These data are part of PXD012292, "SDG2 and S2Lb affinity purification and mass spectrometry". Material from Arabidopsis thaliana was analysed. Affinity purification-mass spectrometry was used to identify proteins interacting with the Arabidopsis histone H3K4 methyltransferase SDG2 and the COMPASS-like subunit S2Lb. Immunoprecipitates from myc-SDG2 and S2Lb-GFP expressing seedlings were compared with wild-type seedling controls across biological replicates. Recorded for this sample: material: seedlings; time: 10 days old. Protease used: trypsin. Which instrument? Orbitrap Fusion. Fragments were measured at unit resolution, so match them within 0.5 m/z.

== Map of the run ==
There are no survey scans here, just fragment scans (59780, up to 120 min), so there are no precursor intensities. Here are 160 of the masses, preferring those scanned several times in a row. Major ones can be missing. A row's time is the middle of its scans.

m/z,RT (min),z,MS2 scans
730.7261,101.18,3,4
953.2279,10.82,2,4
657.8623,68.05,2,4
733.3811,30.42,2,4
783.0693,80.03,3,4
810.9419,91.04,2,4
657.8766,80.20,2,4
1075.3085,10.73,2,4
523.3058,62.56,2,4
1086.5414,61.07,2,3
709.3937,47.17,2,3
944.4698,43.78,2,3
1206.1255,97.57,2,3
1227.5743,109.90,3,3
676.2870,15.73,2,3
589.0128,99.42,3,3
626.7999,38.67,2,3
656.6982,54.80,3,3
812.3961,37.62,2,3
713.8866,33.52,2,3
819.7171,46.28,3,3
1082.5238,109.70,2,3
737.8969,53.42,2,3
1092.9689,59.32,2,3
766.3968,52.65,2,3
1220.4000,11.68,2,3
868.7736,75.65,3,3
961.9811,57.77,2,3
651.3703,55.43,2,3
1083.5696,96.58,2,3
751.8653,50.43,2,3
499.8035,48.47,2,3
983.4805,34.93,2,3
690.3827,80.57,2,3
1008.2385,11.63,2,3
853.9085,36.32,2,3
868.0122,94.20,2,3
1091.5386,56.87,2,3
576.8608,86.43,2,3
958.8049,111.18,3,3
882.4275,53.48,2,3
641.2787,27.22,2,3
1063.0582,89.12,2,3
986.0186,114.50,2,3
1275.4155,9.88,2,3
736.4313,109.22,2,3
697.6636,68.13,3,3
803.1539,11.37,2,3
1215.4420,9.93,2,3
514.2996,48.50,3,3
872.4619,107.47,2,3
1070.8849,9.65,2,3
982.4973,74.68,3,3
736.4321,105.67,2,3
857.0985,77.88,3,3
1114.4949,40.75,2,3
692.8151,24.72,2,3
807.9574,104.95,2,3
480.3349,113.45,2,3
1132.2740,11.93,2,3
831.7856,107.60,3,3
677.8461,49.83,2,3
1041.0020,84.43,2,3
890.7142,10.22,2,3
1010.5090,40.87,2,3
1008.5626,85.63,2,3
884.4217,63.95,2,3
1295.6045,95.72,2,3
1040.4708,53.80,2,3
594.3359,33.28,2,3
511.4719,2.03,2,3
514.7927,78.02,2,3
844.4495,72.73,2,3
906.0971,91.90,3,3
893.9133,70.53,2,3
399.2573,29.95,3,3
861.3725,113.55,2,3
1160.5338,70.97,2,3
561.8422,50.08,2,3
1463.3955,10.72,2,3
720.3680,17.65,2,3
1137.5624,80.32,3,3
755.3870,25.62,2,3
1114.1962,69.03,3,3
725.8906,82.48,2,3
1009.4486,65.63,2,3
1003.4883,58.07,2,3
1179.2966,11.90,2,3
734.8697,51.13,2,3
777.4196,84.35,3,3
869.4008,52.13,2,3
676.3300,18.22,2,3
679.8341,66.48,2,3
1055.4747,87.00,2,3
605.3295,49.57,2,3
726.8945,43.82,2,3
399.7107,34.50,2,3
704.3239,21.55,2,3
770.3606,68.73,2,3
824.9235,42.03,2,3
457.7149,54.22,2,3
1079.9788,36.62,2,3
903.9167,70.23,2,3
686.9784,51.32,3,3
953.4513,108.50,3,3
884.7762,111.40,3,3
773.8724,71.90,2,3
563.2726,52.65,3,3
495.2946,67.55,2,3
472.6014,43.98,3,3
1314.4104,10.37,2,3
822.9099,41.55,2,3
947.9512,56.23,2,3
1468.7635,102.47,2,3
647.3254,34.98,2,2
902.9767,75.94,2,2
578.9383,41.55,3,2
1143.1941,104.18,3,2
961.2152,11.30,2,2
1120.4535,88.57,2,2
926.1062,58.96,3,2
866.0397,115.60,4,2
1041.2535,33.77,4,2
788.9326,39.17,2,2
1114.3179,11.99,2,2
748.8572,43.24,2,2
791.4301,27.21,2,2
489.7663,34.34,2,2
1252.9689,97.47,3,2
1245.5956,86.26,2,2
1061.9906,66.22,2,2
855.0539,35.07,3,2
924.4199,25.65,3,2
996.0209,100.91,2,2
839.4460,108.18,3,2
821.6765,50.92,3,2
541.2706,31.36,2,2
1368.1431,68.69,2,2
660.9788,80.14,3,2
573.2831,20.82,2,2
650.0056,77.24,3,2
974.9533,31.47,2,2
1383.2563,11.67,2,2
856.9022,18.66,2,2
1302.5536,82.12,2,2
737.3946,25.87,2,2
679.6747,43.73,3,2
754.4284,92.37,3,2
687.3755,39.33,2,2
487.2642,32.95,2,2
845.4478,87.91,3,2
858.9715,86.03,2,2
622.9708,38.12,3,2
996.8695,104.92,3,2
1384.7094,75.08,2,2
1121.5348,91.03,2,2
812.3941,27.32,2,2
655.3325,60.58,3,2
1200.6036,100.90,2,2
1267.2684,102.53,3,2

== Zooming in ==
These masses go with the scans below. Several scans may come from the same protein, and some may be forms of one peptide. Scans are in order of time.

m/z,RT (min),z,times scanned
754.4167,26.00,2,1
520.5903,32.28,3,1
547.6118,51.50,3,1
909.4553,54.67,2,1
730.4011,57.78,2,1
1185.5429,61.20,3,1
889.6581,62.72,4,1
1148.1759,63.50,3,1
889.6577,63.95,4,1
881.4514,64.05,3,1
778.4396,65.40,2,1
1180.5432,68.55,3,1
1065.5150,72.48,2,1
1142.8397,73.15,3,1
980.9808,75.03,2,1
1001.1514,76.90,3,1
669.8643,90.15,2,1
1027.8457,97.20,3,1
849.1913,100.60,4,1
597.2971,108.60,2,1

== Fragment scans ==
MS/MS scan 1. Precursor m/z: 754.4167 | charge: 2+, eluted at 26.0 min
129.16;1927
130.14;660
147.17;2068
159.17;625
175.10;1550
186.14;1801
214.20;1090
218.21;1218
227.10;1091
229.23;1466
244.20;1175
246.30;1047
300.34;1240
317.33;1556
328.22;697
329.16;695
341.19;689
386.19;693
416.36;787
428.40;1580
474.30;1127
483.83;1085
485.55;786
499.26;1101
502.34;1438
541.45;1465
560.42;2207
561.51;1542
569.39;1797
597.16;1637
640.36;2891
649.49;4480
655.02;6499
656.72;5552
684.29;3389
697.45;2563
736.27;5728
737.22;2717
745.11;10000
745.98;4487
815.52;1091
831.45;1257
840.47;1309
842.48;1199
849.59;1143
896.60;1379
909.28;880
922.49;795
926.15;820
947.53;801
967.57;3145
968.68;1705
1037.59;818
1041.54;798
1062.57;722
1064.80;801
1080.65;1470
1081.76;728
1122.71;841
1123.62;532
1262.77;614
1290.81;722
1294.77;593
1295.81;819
Peptide candidates:
  IDAQLAQSQHVVAK - secure, 99%
Protein: Homeobox protein knotted-1-like 3 (KNAT3, P48000)
Peak annotations:
147.17  y1
218.21  y2
317.33  y3
416.36  y4
896.60  y8
967.57  y9
1080.65  y10
640.36  y12^2
229.23  b2
300.34  b3
428.40  b4
541.45  b5
1290.81  b12
129.16  y1-18
1062.57  y10-18
745.11  prec-18^2
968.68  y9 isotope
1081.76  y10 isotope

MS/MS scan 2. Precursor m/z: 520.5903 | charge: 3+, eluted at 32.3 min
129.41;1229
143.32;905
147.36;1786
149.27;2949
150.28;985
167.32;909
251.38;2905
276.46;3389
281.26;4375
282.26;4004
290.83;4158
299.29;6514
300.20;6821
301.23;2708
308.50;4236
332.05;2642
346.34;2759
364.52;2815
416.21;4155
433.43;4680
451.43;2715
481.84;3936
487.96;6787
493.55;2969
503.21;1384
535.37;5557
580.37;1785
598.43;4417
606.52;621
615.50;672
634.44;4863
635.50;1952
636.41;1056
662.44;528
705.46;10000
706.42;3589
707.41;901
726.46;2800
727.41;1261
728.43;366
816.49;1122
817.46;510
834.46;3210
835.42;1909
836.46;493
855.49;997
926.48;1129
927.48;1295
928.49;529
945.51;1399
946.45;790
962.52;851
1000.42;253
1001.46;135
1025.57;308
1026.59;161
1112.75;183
Peptide candidates:
  HLLSM[+15.9949]QEAVC[+57.0215]IDK - secure, 99%
Protein: Beta-glucosidase 23 (BGLU23, Q9SR37)
Peak annotations:
147.36  y1
535.37  y4
634.44  y5
705.46  y6
834.46  y7
962.52  y8
481.84  y8^2
251.38  b2
451.43  b4
598.43  b5
726.46  b6
855.49  b7
926.48  b8
1025.57  b9
816.49  y7-18
945.51  y8-17
346.34  b3-18
580.37  b5-18
635.50  y5 isotope
706.42  y6 isotope
727.41  b6 isotope
835.42  y7 isotope
946.45  y8-17 isotope
1026.59  b9 isotope

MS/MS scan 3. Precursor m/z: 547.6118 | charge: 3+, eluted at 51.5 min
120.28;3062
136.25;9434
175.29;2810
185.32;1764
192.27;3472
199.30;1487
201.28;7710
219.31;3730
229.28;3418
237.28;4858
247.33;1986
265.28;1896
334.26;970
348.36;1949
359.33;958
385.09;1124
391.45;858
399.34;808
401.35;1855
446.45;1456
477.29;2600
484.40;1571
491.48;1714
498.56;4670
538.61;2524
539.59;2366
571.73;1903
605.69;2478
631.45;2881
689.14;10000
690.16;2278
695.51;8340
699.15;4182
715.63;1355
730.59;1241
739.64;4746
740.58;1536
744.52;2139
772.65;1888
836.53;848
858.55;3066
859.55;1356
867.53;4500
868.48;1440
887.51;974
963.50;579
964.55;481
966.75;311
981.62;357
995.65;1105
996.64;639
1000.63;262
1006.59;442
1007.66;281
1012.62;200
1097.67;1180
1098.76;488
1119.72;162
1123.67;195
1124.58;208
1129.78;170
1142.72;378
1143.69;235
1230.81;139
Peptide candidates:
  YTSFFHNINASALR - secure, 99%
Protein: Ubiquitin carboxyl-terminal hydrolase-related protein (At3g47910, F4JCR3)
Peak annotations:
175.29  y1
359.33  y3
446.45  y4
631.45  y6
744.52  y7
858.55  y8
995.65  y9
498.56  y9^2
1142.72  y10
571.73  y10^2
689.14  y12^2
739.64  y13^2
265.28  b2
1124.58  b9
730.59  y13-18^2
334.26  b3-18
237.28  a2
120.28  immonium F
136.25  immonium Y
859.55  y8 isotope
996.64  y9 isotope
1143.69  y10 isotope

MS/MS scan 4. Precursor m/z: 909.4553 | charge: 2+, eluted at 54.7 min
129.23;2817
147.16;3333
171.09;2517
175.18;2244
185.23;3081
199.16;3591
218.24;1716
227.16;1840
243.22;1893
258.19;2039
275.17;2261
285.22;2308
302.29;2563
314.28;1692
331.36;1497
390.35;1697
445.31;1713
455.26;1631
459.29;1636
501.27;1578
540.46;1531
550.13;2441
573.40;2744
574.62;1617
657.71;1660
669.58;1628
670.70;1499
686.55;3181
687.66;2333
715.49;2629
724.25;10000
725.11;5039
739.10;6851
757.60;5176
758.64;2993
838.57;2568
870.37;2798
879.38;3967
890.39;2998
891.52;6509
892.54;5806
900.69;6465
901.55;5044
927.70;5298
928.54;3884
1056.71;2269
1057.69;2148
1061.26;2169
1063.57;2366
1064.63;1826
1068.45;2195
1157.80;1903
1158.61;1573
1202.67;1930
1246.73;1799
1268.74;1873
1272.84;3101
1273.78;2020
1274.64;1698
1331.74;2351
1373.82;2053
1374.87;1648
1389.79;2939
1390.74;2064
Peptide candidates:
  AVNC[+57.0215]TDTEGIALNQLAK - secure, 99%
Protein: Anaphase-promoting complex subunit 8 (APC8, Q9STS3)
Peak annotations:
147.16  y1
218.24  y2
331.36  y3
459.29  y4
573.40  y5
686.55  y6
757.60  y7
927.70  y9
1056.71  y10
1157.80  y11
1272.84  y12
1373.82  y13
171.09  b2
285.22  b3
445.31  b4
891.52  b8
129.23  y1-18
314.28  y3-17
669.58  y6-17
1331.74  a13
900.69  prec-18^2
758.64  y7 isotope
928.54  y9 isotope
1158.61  y11 isotope
1273.78  y12 isotope
1374.87  y13 isotope

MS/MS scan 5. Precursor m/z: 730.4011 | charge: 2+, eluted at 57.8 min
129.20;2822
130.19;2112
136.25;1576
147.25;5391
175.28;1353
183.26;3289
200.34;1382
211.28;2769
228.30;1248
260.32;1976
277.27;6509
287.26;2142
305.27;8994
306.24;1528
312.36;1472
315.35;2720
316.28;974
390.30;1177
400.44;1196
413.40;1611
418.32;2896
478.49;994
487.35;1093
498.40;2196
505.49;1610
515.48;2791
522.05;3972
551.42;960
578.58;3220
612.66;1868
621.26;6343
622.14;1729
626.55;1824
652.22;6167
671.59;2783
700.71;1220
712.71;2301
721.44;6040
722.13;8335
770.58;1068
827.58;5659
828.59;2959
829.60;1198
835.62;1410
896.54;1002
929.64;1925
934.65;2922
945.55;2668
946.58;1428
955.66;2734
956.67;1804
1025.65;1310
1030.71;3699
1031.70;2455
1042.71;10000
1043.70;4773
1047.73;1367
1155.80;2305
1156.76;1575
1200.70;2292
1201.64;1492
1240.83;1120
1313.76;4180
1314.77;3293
Peptide candidates:
  [+42.0106]-DFLSQGVRPSALK - favoured, 75%
  none of these - outside chance, 25%
Protein: Beta-glucosidase 23 (BGLU23, Q9SR37), if the peptide is right
Peak annotations:
147.25  y1
260.32  y2
515.48  y5
671.59  y6
770.58  y7
827.58  y8
955.66  y9
478.49  y9^2
1042.71  y10
1155.80  y11
578.58  y11^2
652.22  y12^2
305.27  b2
505.49  b4
945.55  b8
1200.70  b11
1313.76  b12
129.20  y1-18
498.40  y5-17
287.26  b2-18
487.35  b4-18
277.27  a2
390.30  a3
400.44  y4-18 or b3-18
418.32  b3 or y4
522.05  y10^2 or b9^2
1025.65  b9-17 or y10-17
721.44  prec-18^2
828.59  y8 isotope
946.58  b8 isotope
956.67  y9 isotope
1043.70  y10 isotope
1156.76  y11 isotope
1201.64  b11 isotope
1314.77  b12 isotope

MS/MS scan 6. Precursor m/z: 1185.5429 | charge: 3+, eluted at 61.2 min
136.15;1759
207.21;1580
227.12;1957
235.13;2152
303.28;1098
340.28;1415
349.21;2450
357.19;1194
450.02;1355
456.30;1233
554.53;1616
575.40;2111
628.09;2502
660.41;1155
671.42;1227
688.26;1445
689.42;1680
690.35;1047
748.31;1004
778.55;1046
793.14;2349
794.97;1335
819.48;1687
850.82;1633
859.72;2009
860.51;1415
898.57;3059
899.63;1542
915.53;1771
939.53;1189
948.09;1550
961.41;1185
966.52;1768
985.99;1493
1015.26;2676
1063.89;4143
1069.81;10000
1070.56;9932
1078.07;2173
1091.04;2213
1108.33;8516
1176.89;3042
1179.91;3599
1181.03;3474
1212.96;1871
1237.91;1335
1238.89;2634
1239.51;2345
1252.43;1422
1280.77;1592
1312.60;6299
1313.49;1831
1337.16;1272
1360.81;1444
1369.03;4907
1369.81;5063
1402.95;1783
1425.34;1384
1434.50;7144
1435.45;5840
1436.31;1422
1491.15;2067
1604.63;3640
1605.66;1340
Peptide candidates:
  YANPEIMIM[+15.9949]ENGYGEELGASDSVAVGTADHNRK - probable, 85%
  none of these - outside chance, 15%
Protein: Beta-glucosidase 23 (BGLU23, Q9SR37)
Peak annotations:
303.28  y2
554.53  y4
898.57  y8
450.02  y8^2
628.09  y12^2
1369.81  y13
793.14  y16^2
1238.89  y24^2
1369.03  y26^2
1434.50  y27^2
1491.15  y28^2
1069.81  y30^3
235.13  b2
349.21  b3
575.40  b5
819.48  b7
985.99  b17^2
1425.34  y27-18^2
671.42  b6-17
915.53  b8-17
207.21  a2
660.41  a6
1179.91  prec-18^3
136.15  immonium Y
899.63  y8 isotope

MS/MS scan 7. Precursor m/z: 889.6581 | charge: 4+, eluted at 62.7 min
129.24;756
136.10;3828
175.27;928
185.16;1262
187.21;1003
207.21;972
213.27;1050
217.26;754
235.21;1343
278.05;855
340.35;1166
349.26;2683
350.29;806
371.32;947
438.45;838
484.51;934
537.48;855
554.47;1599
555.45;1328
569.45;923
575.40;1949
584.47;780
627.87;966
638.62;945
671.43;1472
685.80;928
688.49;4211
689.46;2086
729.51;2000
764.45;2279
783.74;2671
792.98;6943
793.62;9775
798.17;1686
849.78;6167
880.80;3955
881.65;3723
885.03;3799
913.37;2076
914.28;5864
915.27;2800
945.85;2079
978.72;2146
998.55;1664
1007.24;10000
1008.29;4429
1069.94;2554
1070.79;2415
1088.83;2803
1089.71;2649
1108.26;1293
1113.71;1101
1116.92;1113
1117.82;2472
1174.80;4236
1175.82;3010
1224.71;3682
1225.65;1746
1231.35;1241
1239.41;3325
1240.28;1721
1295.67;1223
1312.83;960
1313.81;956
Against scan 6, the neutral mass is about 1.00 Da heavier. The peaks in common include that scan's b2, b3, b5 and y16^2.
Peptide candidates:
  YANPEIMIM[+15.9949]ENGYGEELGASDSVAVGTADHN[+0.9840]RK - uncertain, 60%
  none of these - uncertain, 40%
Protein: Beta-glucosidase 23 (BGLU23, Q9SR37), if the peptide is right
Peak annotations:
371.32  y6^2
998.55  y9
729.51  y14^2
793.62  y16^2
849.78  y17^2
914.28  y18^2
1117.82  y22^2
1174.80  y23^2
783.74  y23^3
1239.41  y24^2
1312.83  y25^2
913.37  y26^3
1108.26  y31^3
235.21  b2
349.26  b3
575.40  b5
688.49  b6
129.24  y1-18
537.48  y4-18
217.26  b2-18
671.43  b6-17
207.21  a2
136.10  immonium Y
350.29  b3 isotope
689.46  b6 isotope

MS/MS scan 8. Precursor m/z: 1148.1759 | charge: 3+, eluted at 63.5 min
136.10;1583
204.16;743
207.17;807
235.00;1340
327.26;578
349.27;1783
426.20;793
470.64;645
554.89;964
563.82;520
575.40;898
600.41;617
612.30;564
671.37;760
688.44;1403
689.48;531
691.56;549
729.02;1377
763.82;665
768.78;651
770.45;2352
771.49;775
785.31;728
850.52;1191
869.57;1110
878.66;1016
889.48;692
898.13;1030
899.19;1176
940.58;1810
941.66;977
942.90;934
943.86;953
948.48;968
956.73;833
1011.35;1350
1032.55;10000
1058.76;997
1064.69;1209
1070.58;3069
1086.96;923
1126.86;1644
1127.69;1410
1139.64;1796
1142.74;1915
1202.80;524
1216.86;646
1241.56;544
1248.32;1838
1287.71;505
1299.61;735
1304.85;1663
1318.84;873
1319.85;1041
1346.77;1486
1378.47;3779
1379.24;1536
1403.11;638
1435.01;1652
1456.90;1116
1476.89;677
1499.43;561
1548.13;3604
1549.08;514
Relative to scan 6, this peptide measures about 112.10 Da lighter. Shared peaks include that scan's b3 and b5. Moved by the same mass, divided by the ion's charge: that scan's y27^2 to 1378.47 (y26^2 here), y28^2 to 1435.01 (y27^2 here), y30^3 to 1032.55 (y29^3 here).
Peptide candidates:
  YANPEIM[+15.9949]IM[+15.9949]ENGYGEELGASDSVAVGTADHNR - secure, 99%
Protein: Beta-glucosidase 23 (BGLU23, Q9SR37)
Peak annotations:
426.20  y3
612.30  y5
770.45  y7
869.57  y8
940.58  y9
1126.86  y11
563.82  y11^2
1241.56  y12
1456.90  y15
729.02  y15^2
1248.32  y24^2
1304.85  y25^2
1378.47  y26^2
1435.01  y27^2
1499.43  y28^2
1548.13  y29^2
1032.55  y29^3
1070.58  y30^3
349.27  b3
575.40  b5
688.44  b6
948.48  b8
1202.80  b22^2
1287.71  b24^2
671.37  b6-17
207.17  a2
136.10  immonium Y
689.48  b6 isotope
771.49  y7 isotope
941.66  y9 isotope
1127.69  y11 isotope

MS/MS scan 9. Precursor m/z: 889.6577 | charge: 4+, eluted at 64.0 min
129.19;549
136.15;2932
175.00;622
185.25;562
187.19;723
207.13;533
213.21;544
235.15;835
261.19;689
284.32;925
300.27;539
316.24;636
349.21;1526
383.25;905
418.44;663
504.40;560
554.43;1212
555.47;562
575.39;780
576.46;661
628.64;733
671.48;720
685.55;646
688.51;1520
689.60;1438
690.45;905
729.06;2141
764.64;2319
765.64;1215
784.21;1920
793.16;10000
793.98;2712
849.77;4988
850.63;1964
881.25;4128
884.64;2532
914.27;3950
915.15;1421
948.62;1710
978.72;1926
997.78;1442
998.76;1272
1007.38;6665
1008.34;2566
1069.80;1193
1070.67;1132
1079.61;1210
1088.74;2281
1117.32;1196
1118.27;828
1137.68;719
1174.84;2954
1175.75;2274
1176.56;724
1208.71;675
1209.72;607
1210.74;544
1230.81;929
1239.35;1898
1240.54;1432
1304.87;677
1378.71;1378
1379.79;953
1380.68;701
Relative to scan 6, this peptide measures about 0.99 Da heavier. Recurring here: scan 6's b2, b3, b5, y16^2 and y24^2.
Peptide candidates:
  YANPEIM[+15.9949]IMENGYGEELGASDSVAVGTADHN[+0.9840]RK - uncertain, 55%
  YANPEIMIM[+15.9949]ENGYGEELGASDSVAVGTADHN[+0.9840]RK - outside chance, 25%
  YANPEIM[+15.9949]IMEN[+0.9840]GYGEELGASDSVAVGTADHNRK - outside chance, 5%
  none of these - outside chance, 15%
The peaks do not settle the modification site.
Protein: Beta-glucosidase 23 (BGLU23, Q9SR37)
Peak annotations, taking the likeliest candidate:
418.44  y3
1069.80  y10
628.64  y12^2
793.16  y16^2
849.77  y17^2
914.27  y18^2
1007.38  y20^2
1174.84  y23^2
1239.35  y24^2
235.15  b2
349.21  b3
575.39  b5
688.51  b6
948.62  b8
1079.61  b9
1208.71  b10
129.19  y1-18
671.48  b6-17
207.13  a2
136.15  immonium Y
1209.72  b10 isotope

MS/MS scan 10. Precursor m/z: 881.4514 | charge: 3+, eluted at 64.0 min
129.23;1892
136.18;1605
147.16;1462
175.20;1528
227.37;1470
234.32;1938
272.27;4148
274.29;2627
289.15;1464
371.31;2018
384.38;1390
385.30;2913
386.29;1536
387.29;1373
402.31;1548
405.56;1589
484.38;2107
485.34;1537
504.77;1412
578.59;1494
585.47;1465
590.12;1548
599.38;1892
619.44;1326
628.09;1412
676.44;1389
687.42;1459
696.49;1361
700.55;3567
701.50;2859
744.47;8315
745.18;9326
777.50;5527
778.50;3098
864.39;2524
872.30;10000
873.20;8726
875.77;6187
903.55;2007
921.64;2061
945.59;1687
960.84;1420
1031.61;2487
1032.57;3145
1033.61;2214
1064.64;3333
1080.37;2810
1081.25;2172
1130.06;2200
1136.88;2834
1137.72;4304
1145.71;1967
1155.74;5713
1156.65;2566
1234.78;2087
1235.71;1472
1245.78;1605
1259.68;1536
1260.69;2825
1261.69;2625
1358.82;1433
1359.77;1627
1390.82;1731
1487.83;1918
Peptide candidates:
  SALVLTHAQFSPPDGLNYNHFVSK - secure, 99%
Protein: Translocase of chloroplast 34, chloroplastic (TOC34, Q38906)
Peak annotations:
147.16  y1
234.32  y2
504.77  y8^2
590.12  y10^2
1390.82  y12
1487.83  y13
744.47  y13^2
960.84  y17^2
1080.37  y19^2
1136.88  y20^2
272.27  b3
371.31  b4
484.38  b5
585.47  b6
921.64  b9
578.59  b11^2
599.38  y5-18
903.55  b9-18
1137.72  b11-18
1155.74  b21^2 or b11
875.77  prec-18^3
136.18  immonium Y

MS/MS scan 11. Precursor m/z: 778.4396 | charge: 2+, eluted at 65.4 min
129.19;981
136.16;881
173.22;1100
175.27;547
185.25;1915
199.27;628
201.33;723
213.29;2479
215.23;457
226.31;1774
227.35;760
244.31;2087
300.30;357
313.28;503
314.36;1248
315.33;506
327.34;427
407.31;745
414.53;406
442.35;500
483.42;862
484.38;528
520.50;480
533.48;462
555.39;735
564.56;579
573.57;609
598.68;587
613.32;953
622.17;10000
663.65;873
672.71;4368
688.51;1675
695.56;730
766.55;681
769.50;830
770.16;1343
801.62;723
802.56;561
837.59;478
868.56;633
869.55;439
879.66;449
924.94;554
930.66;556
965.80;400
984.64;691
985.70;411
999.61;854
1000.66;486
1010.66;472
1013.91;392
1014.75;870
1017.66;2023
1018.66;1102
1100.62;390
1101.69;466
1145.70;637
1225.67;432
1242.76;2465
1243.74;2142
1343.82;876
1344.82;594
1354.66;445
Peptide candidates:
  VITPQSEIPALYPK - secure, 99%
Protein: Plant cysteine oxidase 3 (PCO3, Q1G3U6)
Peak annotations:
244.31  y2
407.31  y3
520.50  y4
688.51  y6
801.62  y7
930.66  y8
1017.66  y9
1145.70  y10
1242.76  y11
622.17  y11^2
1343.82  y12
672.71  y12^2
213.29  b2
314.36  b3
868.56  b8
129.19  y1-18
226.31  y2-18
999.61  y9-18
1225.67  y11-17
663.65  y12-18^2
185.25  a2
769.50  prec-18^2
136.16  immonium Y
869.55  b8 isotope
1243.74  y11 isotope
1344.82  y12 isotope

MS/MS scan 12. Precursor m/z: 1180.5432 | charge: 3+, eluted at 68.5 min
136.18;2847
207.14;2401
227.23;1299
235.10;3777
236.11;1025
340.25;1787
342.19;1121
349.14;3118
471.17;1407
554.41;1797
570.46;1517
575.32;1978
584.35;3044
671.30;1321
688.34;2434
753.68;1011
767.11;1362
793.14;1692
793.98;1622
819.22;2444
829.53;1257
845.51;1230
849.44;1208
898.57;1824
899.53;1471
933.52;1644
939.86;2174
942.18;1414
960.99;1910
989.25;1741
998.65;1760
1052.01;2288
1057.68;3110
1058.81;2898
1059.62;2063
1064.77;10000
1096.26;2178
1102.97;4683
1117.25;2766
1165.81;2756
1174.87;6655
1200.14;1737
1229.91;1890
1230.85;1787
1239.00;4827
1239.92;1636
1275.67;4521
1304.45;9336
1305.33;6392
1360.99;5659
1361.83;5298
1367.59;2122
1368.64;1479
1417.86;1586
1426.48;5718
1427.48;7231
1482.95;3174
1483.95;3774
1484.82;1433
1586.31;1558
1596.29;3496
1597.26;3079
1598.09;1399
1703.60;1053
Relative to scan 6, the neutral mass is about 15.00 Da lighter. The peaks in common include that scan's b2, b3, b5, b7, y4, y8, y16^2 and y24^2. Shifted by that mass, divided by the ion's charge: scan 6's y30^3 to 1064.77.
Peptide candidates:
  YANPEIMIMEN[+0.9840]GYGEELGASDSVAVGTADHNRK - favoured, 75%
  none of these - outside chance, 25%
Protein: Beta-glucosidase 23 (BGLU23, Q9SR37), if the peptide is right
Peak annotations:
554.41  y4
898.57  y8
584.35  y11^2
793.14  y16^2
849.44  y17^2
1117.25  y22^2
1239.00  y24^2
1304.45  y25^2
1360.99  y26^2
1426.48  y27^2
1482.95  y28^2
989.25  y28^3
1596.29  y30^2
1064.77  y30^3
1102.97  y31^3
235.10  b2
349.14  b3
575.32  b5
688.34  b6
819.22  b7
1417.86  y27-18^2
671.30  b6-17
1427.48  b28-18^2
207.14  a2
136.18  immonium Y

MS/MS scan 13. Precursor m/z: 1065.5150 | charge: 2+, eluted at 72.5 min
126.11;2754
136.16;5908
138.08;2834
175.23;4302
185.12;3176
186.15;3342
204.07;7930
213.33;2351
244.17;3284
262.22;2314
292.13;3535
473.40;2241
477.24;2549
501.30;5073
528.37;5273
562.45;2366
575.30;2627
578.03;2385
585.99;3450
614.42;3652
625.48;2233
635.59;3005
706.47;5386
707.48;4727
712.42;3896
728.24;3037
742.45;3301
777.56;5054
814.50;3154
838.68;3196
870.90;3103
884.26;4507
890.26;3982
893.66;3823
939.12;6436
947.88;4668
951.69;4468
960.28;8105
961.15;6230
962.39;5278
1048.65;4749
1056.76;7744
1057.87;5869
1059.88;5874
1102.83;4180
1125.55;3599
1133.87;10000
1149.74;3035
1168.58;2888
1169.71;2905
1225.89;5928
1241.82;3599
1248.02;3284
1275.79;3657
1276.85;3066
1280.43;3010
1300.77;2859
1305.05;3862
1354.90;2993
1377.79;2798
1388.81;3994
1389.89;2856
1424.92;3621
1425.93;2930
Peptide candidates:
  SFEHLQGDYYIAPSFLDK - probable, 90%
Protein: Ribulose bisphosphate carboxylase/oxygenase activase, chloroplastic (At1g73110, A0A5S9WTY3)
Peak annotations:
262.22  y2
706.47  y6
777.56  y7
1388.81  y12
884.26  y15^2
501.30  b4
614.42  b5
742.45  b6
1424.92  b12
473.40  a4
1056.76  prec-18^2
136.16  immonium Y
1389.89  y12 isotope
1425.93  b12 isotope

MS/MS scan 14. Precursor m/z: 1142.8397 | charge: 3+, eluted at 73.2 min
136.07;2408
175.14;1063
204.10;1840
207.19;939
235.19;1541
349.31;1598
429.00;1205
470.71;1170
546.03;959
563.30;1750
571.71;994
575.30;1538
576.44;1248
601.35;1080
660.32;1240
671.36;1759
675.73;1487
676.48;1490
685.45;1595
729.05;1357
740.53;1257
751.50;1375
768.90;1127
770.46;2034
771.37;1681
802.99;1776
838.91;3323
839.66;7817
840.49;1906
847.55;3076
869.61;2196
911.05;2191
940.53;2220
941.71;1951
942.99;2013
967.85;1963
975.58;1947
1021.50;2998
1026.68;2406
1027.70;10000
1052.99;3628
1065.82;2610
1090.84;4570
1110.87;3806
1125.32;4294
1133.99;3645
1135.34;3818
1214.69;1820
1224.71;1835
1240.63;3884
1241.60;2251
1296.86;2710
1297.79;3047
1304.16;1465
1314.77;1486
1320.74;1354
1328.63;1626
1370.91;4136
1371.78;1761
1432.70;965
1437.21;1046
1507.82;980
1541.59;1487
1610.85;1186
Relative to scan 8, this peptide measures about 16.01 Da lighter. Shared peaks include scan 8's b3, b5, y7, y8, y9 and y15^2.
Peptide candidates:
  YANPEIMIM[+15.9949]ENGYGEELGASDSVAVGTADHNR - uncertain, 55%
  YANPEIM[+15.9949]IMENGYGEELGASDSVAVGTADHNR - outside chance, 35%
The peaks do not settle the modification site.
Protein: Beta-glucosidase 23 (BGLU23, Q9SR37)
Peak annotations, taking the likeliest candidate:
175.14  y1
770.46  y7
869.61  y8
940.53  y9
470.71  y9^2
1328.63  y13
729.05  y15^2
942.99  y19^2
1052.99  y21^2
740.53  y22^3
235.19  b2
349.31  b3
575.30  b5
1224.71  y12-17
671.36  b6-17
207.19  a2
660.32  a6
136.07  immonium Y

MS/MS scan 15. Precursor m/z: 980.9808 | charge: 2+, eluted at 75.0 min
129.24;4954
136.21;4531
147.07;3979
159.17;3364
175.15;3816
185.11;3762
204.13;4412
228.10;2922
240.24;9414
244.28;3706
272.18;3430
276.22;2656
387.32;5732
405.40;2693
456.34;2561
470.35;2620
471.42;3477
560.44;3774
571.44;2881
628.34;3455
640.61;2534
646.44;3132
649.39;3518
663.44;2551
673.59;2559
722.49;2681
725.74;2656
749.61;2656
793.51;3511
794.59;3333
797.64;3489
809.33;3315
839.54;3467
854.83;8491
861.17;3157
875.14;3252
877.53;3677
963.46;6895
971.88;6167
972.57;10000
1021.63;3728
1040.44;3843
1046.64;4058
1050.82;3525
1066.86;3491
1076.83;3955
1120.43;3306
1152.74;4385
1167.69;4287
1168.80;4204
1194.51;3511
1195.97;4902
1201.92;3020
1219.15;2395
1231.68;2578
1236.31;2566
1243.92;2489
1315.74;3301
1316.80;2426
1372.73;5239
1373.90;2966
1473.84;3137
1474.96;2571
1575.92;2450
Peptide candidates:
  [+26.0157]-VNFTTGYIDYDKLEEK - probable, 85%
  none of these - outside chance, 15%
Protein: Serine hydroxymethyltransferase 4 (SHM4, O23254)
Peak annotations:
147.07  y1
276.22  y2
405.40  y3
1152.74  y9
1315.74  y10
1372.73  y11
1473.84  y12
240.24  b2
387.32  b3
809.33  b7
722.49  b12^2
129.24  y1-18
470.35  b4-18
571.44  b5-18
646.44  y5 or b6
971.88  prec-18^2
136.21  immonium Y
1316.80  y10 isotope
1373.90  y11 isotope
1474.96  y12 isotope

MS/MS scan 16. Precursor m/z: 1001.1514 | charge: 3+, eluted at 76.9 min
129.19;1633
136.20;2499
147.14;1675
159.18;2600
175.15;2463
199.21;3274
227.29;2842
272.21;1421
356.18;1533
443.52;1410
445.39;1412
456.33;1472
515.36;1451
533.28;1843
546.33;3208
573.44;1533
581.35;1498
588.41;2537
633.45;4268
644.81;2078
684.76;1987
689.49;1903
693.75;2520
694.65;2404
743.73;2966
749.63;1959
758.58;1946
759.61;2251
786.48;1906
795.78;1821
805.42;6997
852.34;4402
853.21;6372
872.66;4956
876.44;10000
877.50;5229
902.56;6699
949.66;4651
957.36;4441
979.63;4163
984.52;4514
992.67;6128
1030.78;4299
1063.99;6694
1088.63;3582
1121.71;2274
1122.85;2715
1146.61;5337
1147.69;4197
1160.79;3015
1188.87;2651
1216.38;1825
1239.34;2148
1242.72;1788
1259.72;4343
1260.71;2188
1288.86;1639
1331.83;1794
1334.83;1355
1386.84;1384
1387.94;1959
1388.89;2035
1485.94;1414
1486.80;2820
Peptide candidates:
  LLTSASDDVREQAVWALGNVAGDSPNC[+57.0215]R - probable, 90%
Protein: Importin subunit alpha-4 (IMPA4, O80480)
Peak annotations:
175.15  y1
546.33  y4
633.45  y5
805.42  y7
876.44  y8
1146.61  y11
1259.72  y12
227.29  b2
573.44  b6
902.56  b9
1386.84  b13
1485.94  b14
743.73  b14^2
957.36  b18^2
1063.99  b20^2
1242.72  y12-17
199.21  a2
159.18  immonium W
877.50  y8 isotope
1147.69  y11 isotope
1260.71  y12 isotope

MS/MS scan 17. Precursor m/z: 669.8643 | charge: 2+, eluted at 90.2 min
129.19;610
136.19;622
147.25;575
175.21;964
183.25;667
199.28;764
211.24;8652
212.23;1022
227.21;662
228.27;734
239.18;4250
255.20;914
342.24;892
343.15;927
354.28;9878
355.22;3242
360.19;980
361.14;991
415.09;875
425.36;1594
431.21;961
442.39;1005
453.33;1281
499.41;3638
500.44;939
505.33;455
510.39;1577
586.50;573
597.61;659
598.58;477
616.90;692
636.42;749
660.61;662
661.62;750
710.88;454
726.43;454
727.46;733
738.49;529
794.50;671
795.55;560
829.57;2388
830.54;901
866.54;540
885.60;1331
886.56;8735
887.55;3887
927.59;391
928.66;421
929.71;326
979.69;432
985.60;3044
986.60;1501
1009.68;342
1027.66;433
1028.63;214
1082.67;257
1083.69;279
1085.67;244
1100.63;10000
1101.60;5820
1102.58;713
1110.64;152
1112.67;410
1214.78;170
Peptide candidates:
  QKPVERPGSGAGR - probable, 90%
Protein: Eukaryotic translation initiation factor 4B1 (EIF4B1, Q9LIN5)
Peak annotations:
175.21  y1
360.19  y4
886.56  y9
985.60  y10
1082.67  y11
354.28  b3
453.33  b4
738.49  b6
979.69  b9
342.24  y4-18
343.15  y4-17
239.18  b2-18
425.36  a4
355.22  b3 isotope
887.55  y9 isotope
986.60  y10 isotope

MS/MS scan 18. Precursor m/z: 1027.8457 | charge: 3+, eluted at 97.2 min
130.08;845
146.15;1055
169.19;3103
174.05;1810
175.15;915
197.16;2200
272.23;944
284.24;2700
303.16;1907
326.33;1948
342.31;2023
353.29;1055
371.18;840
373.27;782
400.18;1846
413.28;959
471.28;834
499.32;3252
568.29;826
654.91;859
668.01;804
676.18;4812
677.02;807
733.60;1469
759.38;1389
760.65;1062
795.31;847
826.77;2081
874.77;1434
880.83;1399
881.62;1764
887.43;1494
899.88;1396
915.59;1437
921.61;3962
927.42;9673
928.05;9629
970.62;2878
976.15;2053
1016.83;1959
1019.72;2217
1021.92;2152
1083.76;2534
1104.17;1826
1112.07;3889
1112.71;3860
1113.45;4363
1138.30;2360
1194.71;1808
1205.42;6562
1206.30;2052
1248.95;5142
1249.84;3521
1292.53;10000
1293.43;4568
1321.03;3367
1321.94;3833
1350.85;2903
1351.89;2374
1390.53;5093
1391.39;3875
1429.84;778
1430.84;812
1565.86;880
Peptide candidates:
  [+42.0106]-MEPVSSWGNTSLVSVDPEIHDLIEKEK - secure, 99%
Protein: Serine hydroxymethyltransferase 4 (SHM4, O23254)
Peak annotations:
1350.85  y11
676.18  y11^2
733.60  y12^2
826.77  y14^2
976.15  y17^2
1083.76  y19^2
1112.07  y20^2
1205.42  y21^2
1248.95  y22^2
1292.53  y23^2
1390.53  y25^2
927.42  y25^3
174.05  b1
303.16  b2
400.18  b3
499.32  b4
1430.84  b13
130.08  y1-17
568.29  b5-18
1113.45  b10-18
146.15  a1
471.28  a4
759.38  y6 or b14^2
970.62  b18-18^2 or y26^3
1021.92  prec-18^3
1351.89  y11 isotope

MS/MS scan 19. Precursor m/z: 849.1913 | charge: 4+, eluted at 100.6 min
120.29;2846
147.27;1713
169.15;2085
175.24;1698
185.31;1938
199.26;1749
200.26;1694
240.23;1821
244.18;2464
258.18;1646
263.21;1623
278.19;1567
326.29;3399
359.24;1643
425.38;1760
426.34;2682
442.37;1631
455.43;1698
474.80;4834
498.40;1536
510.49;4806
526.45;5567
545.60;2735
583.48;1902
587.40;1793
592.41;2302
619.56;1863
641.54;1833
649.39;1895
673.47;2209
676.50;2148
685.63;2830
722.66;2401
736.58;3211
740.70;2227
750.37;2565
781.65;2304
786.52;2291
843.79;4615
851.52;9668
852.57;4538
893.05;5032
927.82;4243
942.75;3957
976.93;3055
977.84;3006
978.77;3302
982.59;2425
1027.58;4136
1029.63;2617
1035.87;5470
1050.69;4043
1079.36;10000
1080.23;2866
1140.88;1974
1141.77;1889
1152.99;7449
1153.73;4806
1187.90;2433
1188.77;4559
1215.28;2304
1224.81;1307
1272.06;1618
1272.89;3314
Peptide candidates:
  RNIAAPLDPAAFSDAVVQIYHDNAGDLELVAK - secure, 99%
Protein: Gb|AAD26879.1 (Q9FG63)
Peak annotations:
147.27  y1
1029.63  y10
641.54  y12^2
843.79  y15^2
893.05  y16^2
942.75  y17^2
1035.87  y19^2
1079.36  y20^2
1152.99  y21^2
1272.06  y24^2
455.43  b4
526.45  b5
736.58  b7
851.52  b8
426.34  b8^2
474.80  b9^2
510.49  b10^2
619.56  b12^2
498.40  a5
120.29  immonium F
852.57  b8 isotope

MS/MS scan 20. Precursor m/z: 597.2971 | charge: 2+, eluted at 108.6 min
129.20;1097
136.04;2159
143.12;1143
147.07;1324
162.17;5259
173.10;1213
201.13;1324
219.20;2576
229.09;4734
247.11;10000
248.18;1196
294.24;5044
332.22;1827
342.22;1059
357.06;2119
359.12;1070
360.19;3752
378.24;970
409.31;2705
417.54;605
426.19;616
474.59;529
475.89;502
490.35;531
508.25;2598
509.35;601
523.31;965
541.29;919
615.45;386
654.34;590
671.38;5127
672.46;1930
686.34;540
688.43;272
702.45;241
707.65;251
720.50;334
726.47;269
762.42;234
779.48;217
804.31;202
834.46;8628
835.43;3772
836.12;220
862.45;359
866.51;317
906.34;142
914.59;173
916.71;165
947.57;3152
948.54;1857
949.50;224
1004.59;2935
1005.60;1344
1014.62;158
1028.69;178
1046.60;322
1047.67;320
Peptide candidates:
  [+42.0106]-FGLYYVDFK - favoured, 80%
  none of these - outside chance, 20%
Protein: Beta-glucosidase 23 (BGLU23, Q9SR37) (or a close relative), if the peptide is right
Peak annotations:
147.07  y1
294.24  y2
409.31  y3
508.25  y4
671.38  y5
834.46  y6
947.57  y7
1004.59  y8
247.11  b2
360.19  b3
523.31  b4
686.34  b5
129.20  y1-18
490.35  y4-18
654.34  y5-17
229.09  b2-18
342.22  b3-18
162.17  a1
219.20  a2
332.22  a3
136.04  immonium Y
509.35  y4 isotope
672.46  y5 isotope
835.43  y6 isotope
948.54  y7 isotope
1005.60  y8 isotope

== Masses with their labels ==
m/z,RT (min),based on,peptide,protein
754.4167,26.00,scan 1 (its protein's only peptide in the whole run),IDAQLAQSQHVVAK,KNAT3 (rests on one peptide)
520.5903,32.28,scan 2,HLLSM[+15.9949]QEAVC[+57.0215]IDK,BGLU23
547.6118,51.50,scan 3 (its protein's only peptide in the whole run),YTSFFHNINASALR,Ubiquitin carboxyl-terminal hydrolase-related protein (F4JCR3) (rests on one peptide)
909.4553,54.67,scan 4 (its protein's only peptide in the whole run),AVNC[+57.0215]TDTEGIALNQLAK,APC8 (rests on one peptide)
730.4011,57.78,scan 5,[+42.0106]-DFLSQGVRPSALK (uncertain),"BGLU23, if the peptide is right"
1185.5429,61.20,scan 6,YANPEIMIM[+15.9949]ENGYGEELGASDSVAVGTADHNRK,BGLU23
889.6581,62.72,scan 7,YANPEIMIM[+15.9949]ENGYGEELGASDSVAVGTADHN[+0.9840]RK (uncertain),"BGLU23, if the peptide is right"
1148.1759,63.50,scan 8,YANPEIM[+15.9949]IM[+15.9949]ENGYGEELGASDSVAVGTADHNR,BGLU23
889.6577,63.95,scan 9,YANPEIM[+15.9949]IMENGYGEELGASDSVAVGTADHN[+0.9840]RK (site uncertain),BGLU23
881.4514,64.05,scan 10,SALVLTHAQFSPPDGLNYNHFVSK,TOC34
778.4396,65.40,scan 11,VITPQSEIPALYPK,PCO3
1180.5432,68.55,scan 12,YANPEIMIMEN[+0.9840]GYGEELGASDSVAVGTADHNRK (uncertain),"BGLU23, if the peptide is right"
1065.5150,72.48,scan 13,SFEHLQGDYYIAPSFLDK,"Ribulose bisphosphate carboxylase/oxygenase activase, chloroplastic (A0A5S9WTY3)"
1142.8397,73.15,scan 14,YANPEIMIM[+15.9949]ENGYGEELGASDSVAVGTADHNR (site uncertain),BGLU23
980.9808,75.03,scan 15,[+26.0157]-VNFTTGYIDYDKLEEK,SHM4
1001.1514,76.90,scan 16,LLTSASDDVREQAVWALGNVAGDSPNC[+57.0215]R,IMPA4
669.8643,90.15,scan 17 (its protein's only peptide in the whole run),QKPVERPGSGAGR,EIF4B1 (rests on one peptide)
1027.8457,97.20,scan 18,[+42.0106]-MEPVSSWGNTSLVSVDPEIHDLIEKEK,SHM4
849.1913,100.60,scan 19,RNIAAPLDPAAFSDAVVQIYHDNAGDLELVAK,Gb|AAD26879.1 (Q9FG63)
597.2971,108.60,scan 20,[+42.0106]-FGLYYVDFK (uncertain),"BGLU23 (or a close relative), if the peptide is right"

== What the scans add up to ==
- Scans 2, 6, 8, 9 and 14: 3 peptides of Beta-glucosidase 23 (BGLU23, Q9SR37). These scans cover residues 409-441 and 447-459 of its 524 residues. Scans 5, 7, 12 and 20 may belong here too.
- Scans 15 and 18: 2 peptides of Serine hydroxymethyltransferase 4 (SHM4, O23254). These scans cover residues 1-27 and 161-176 of its 471 residues.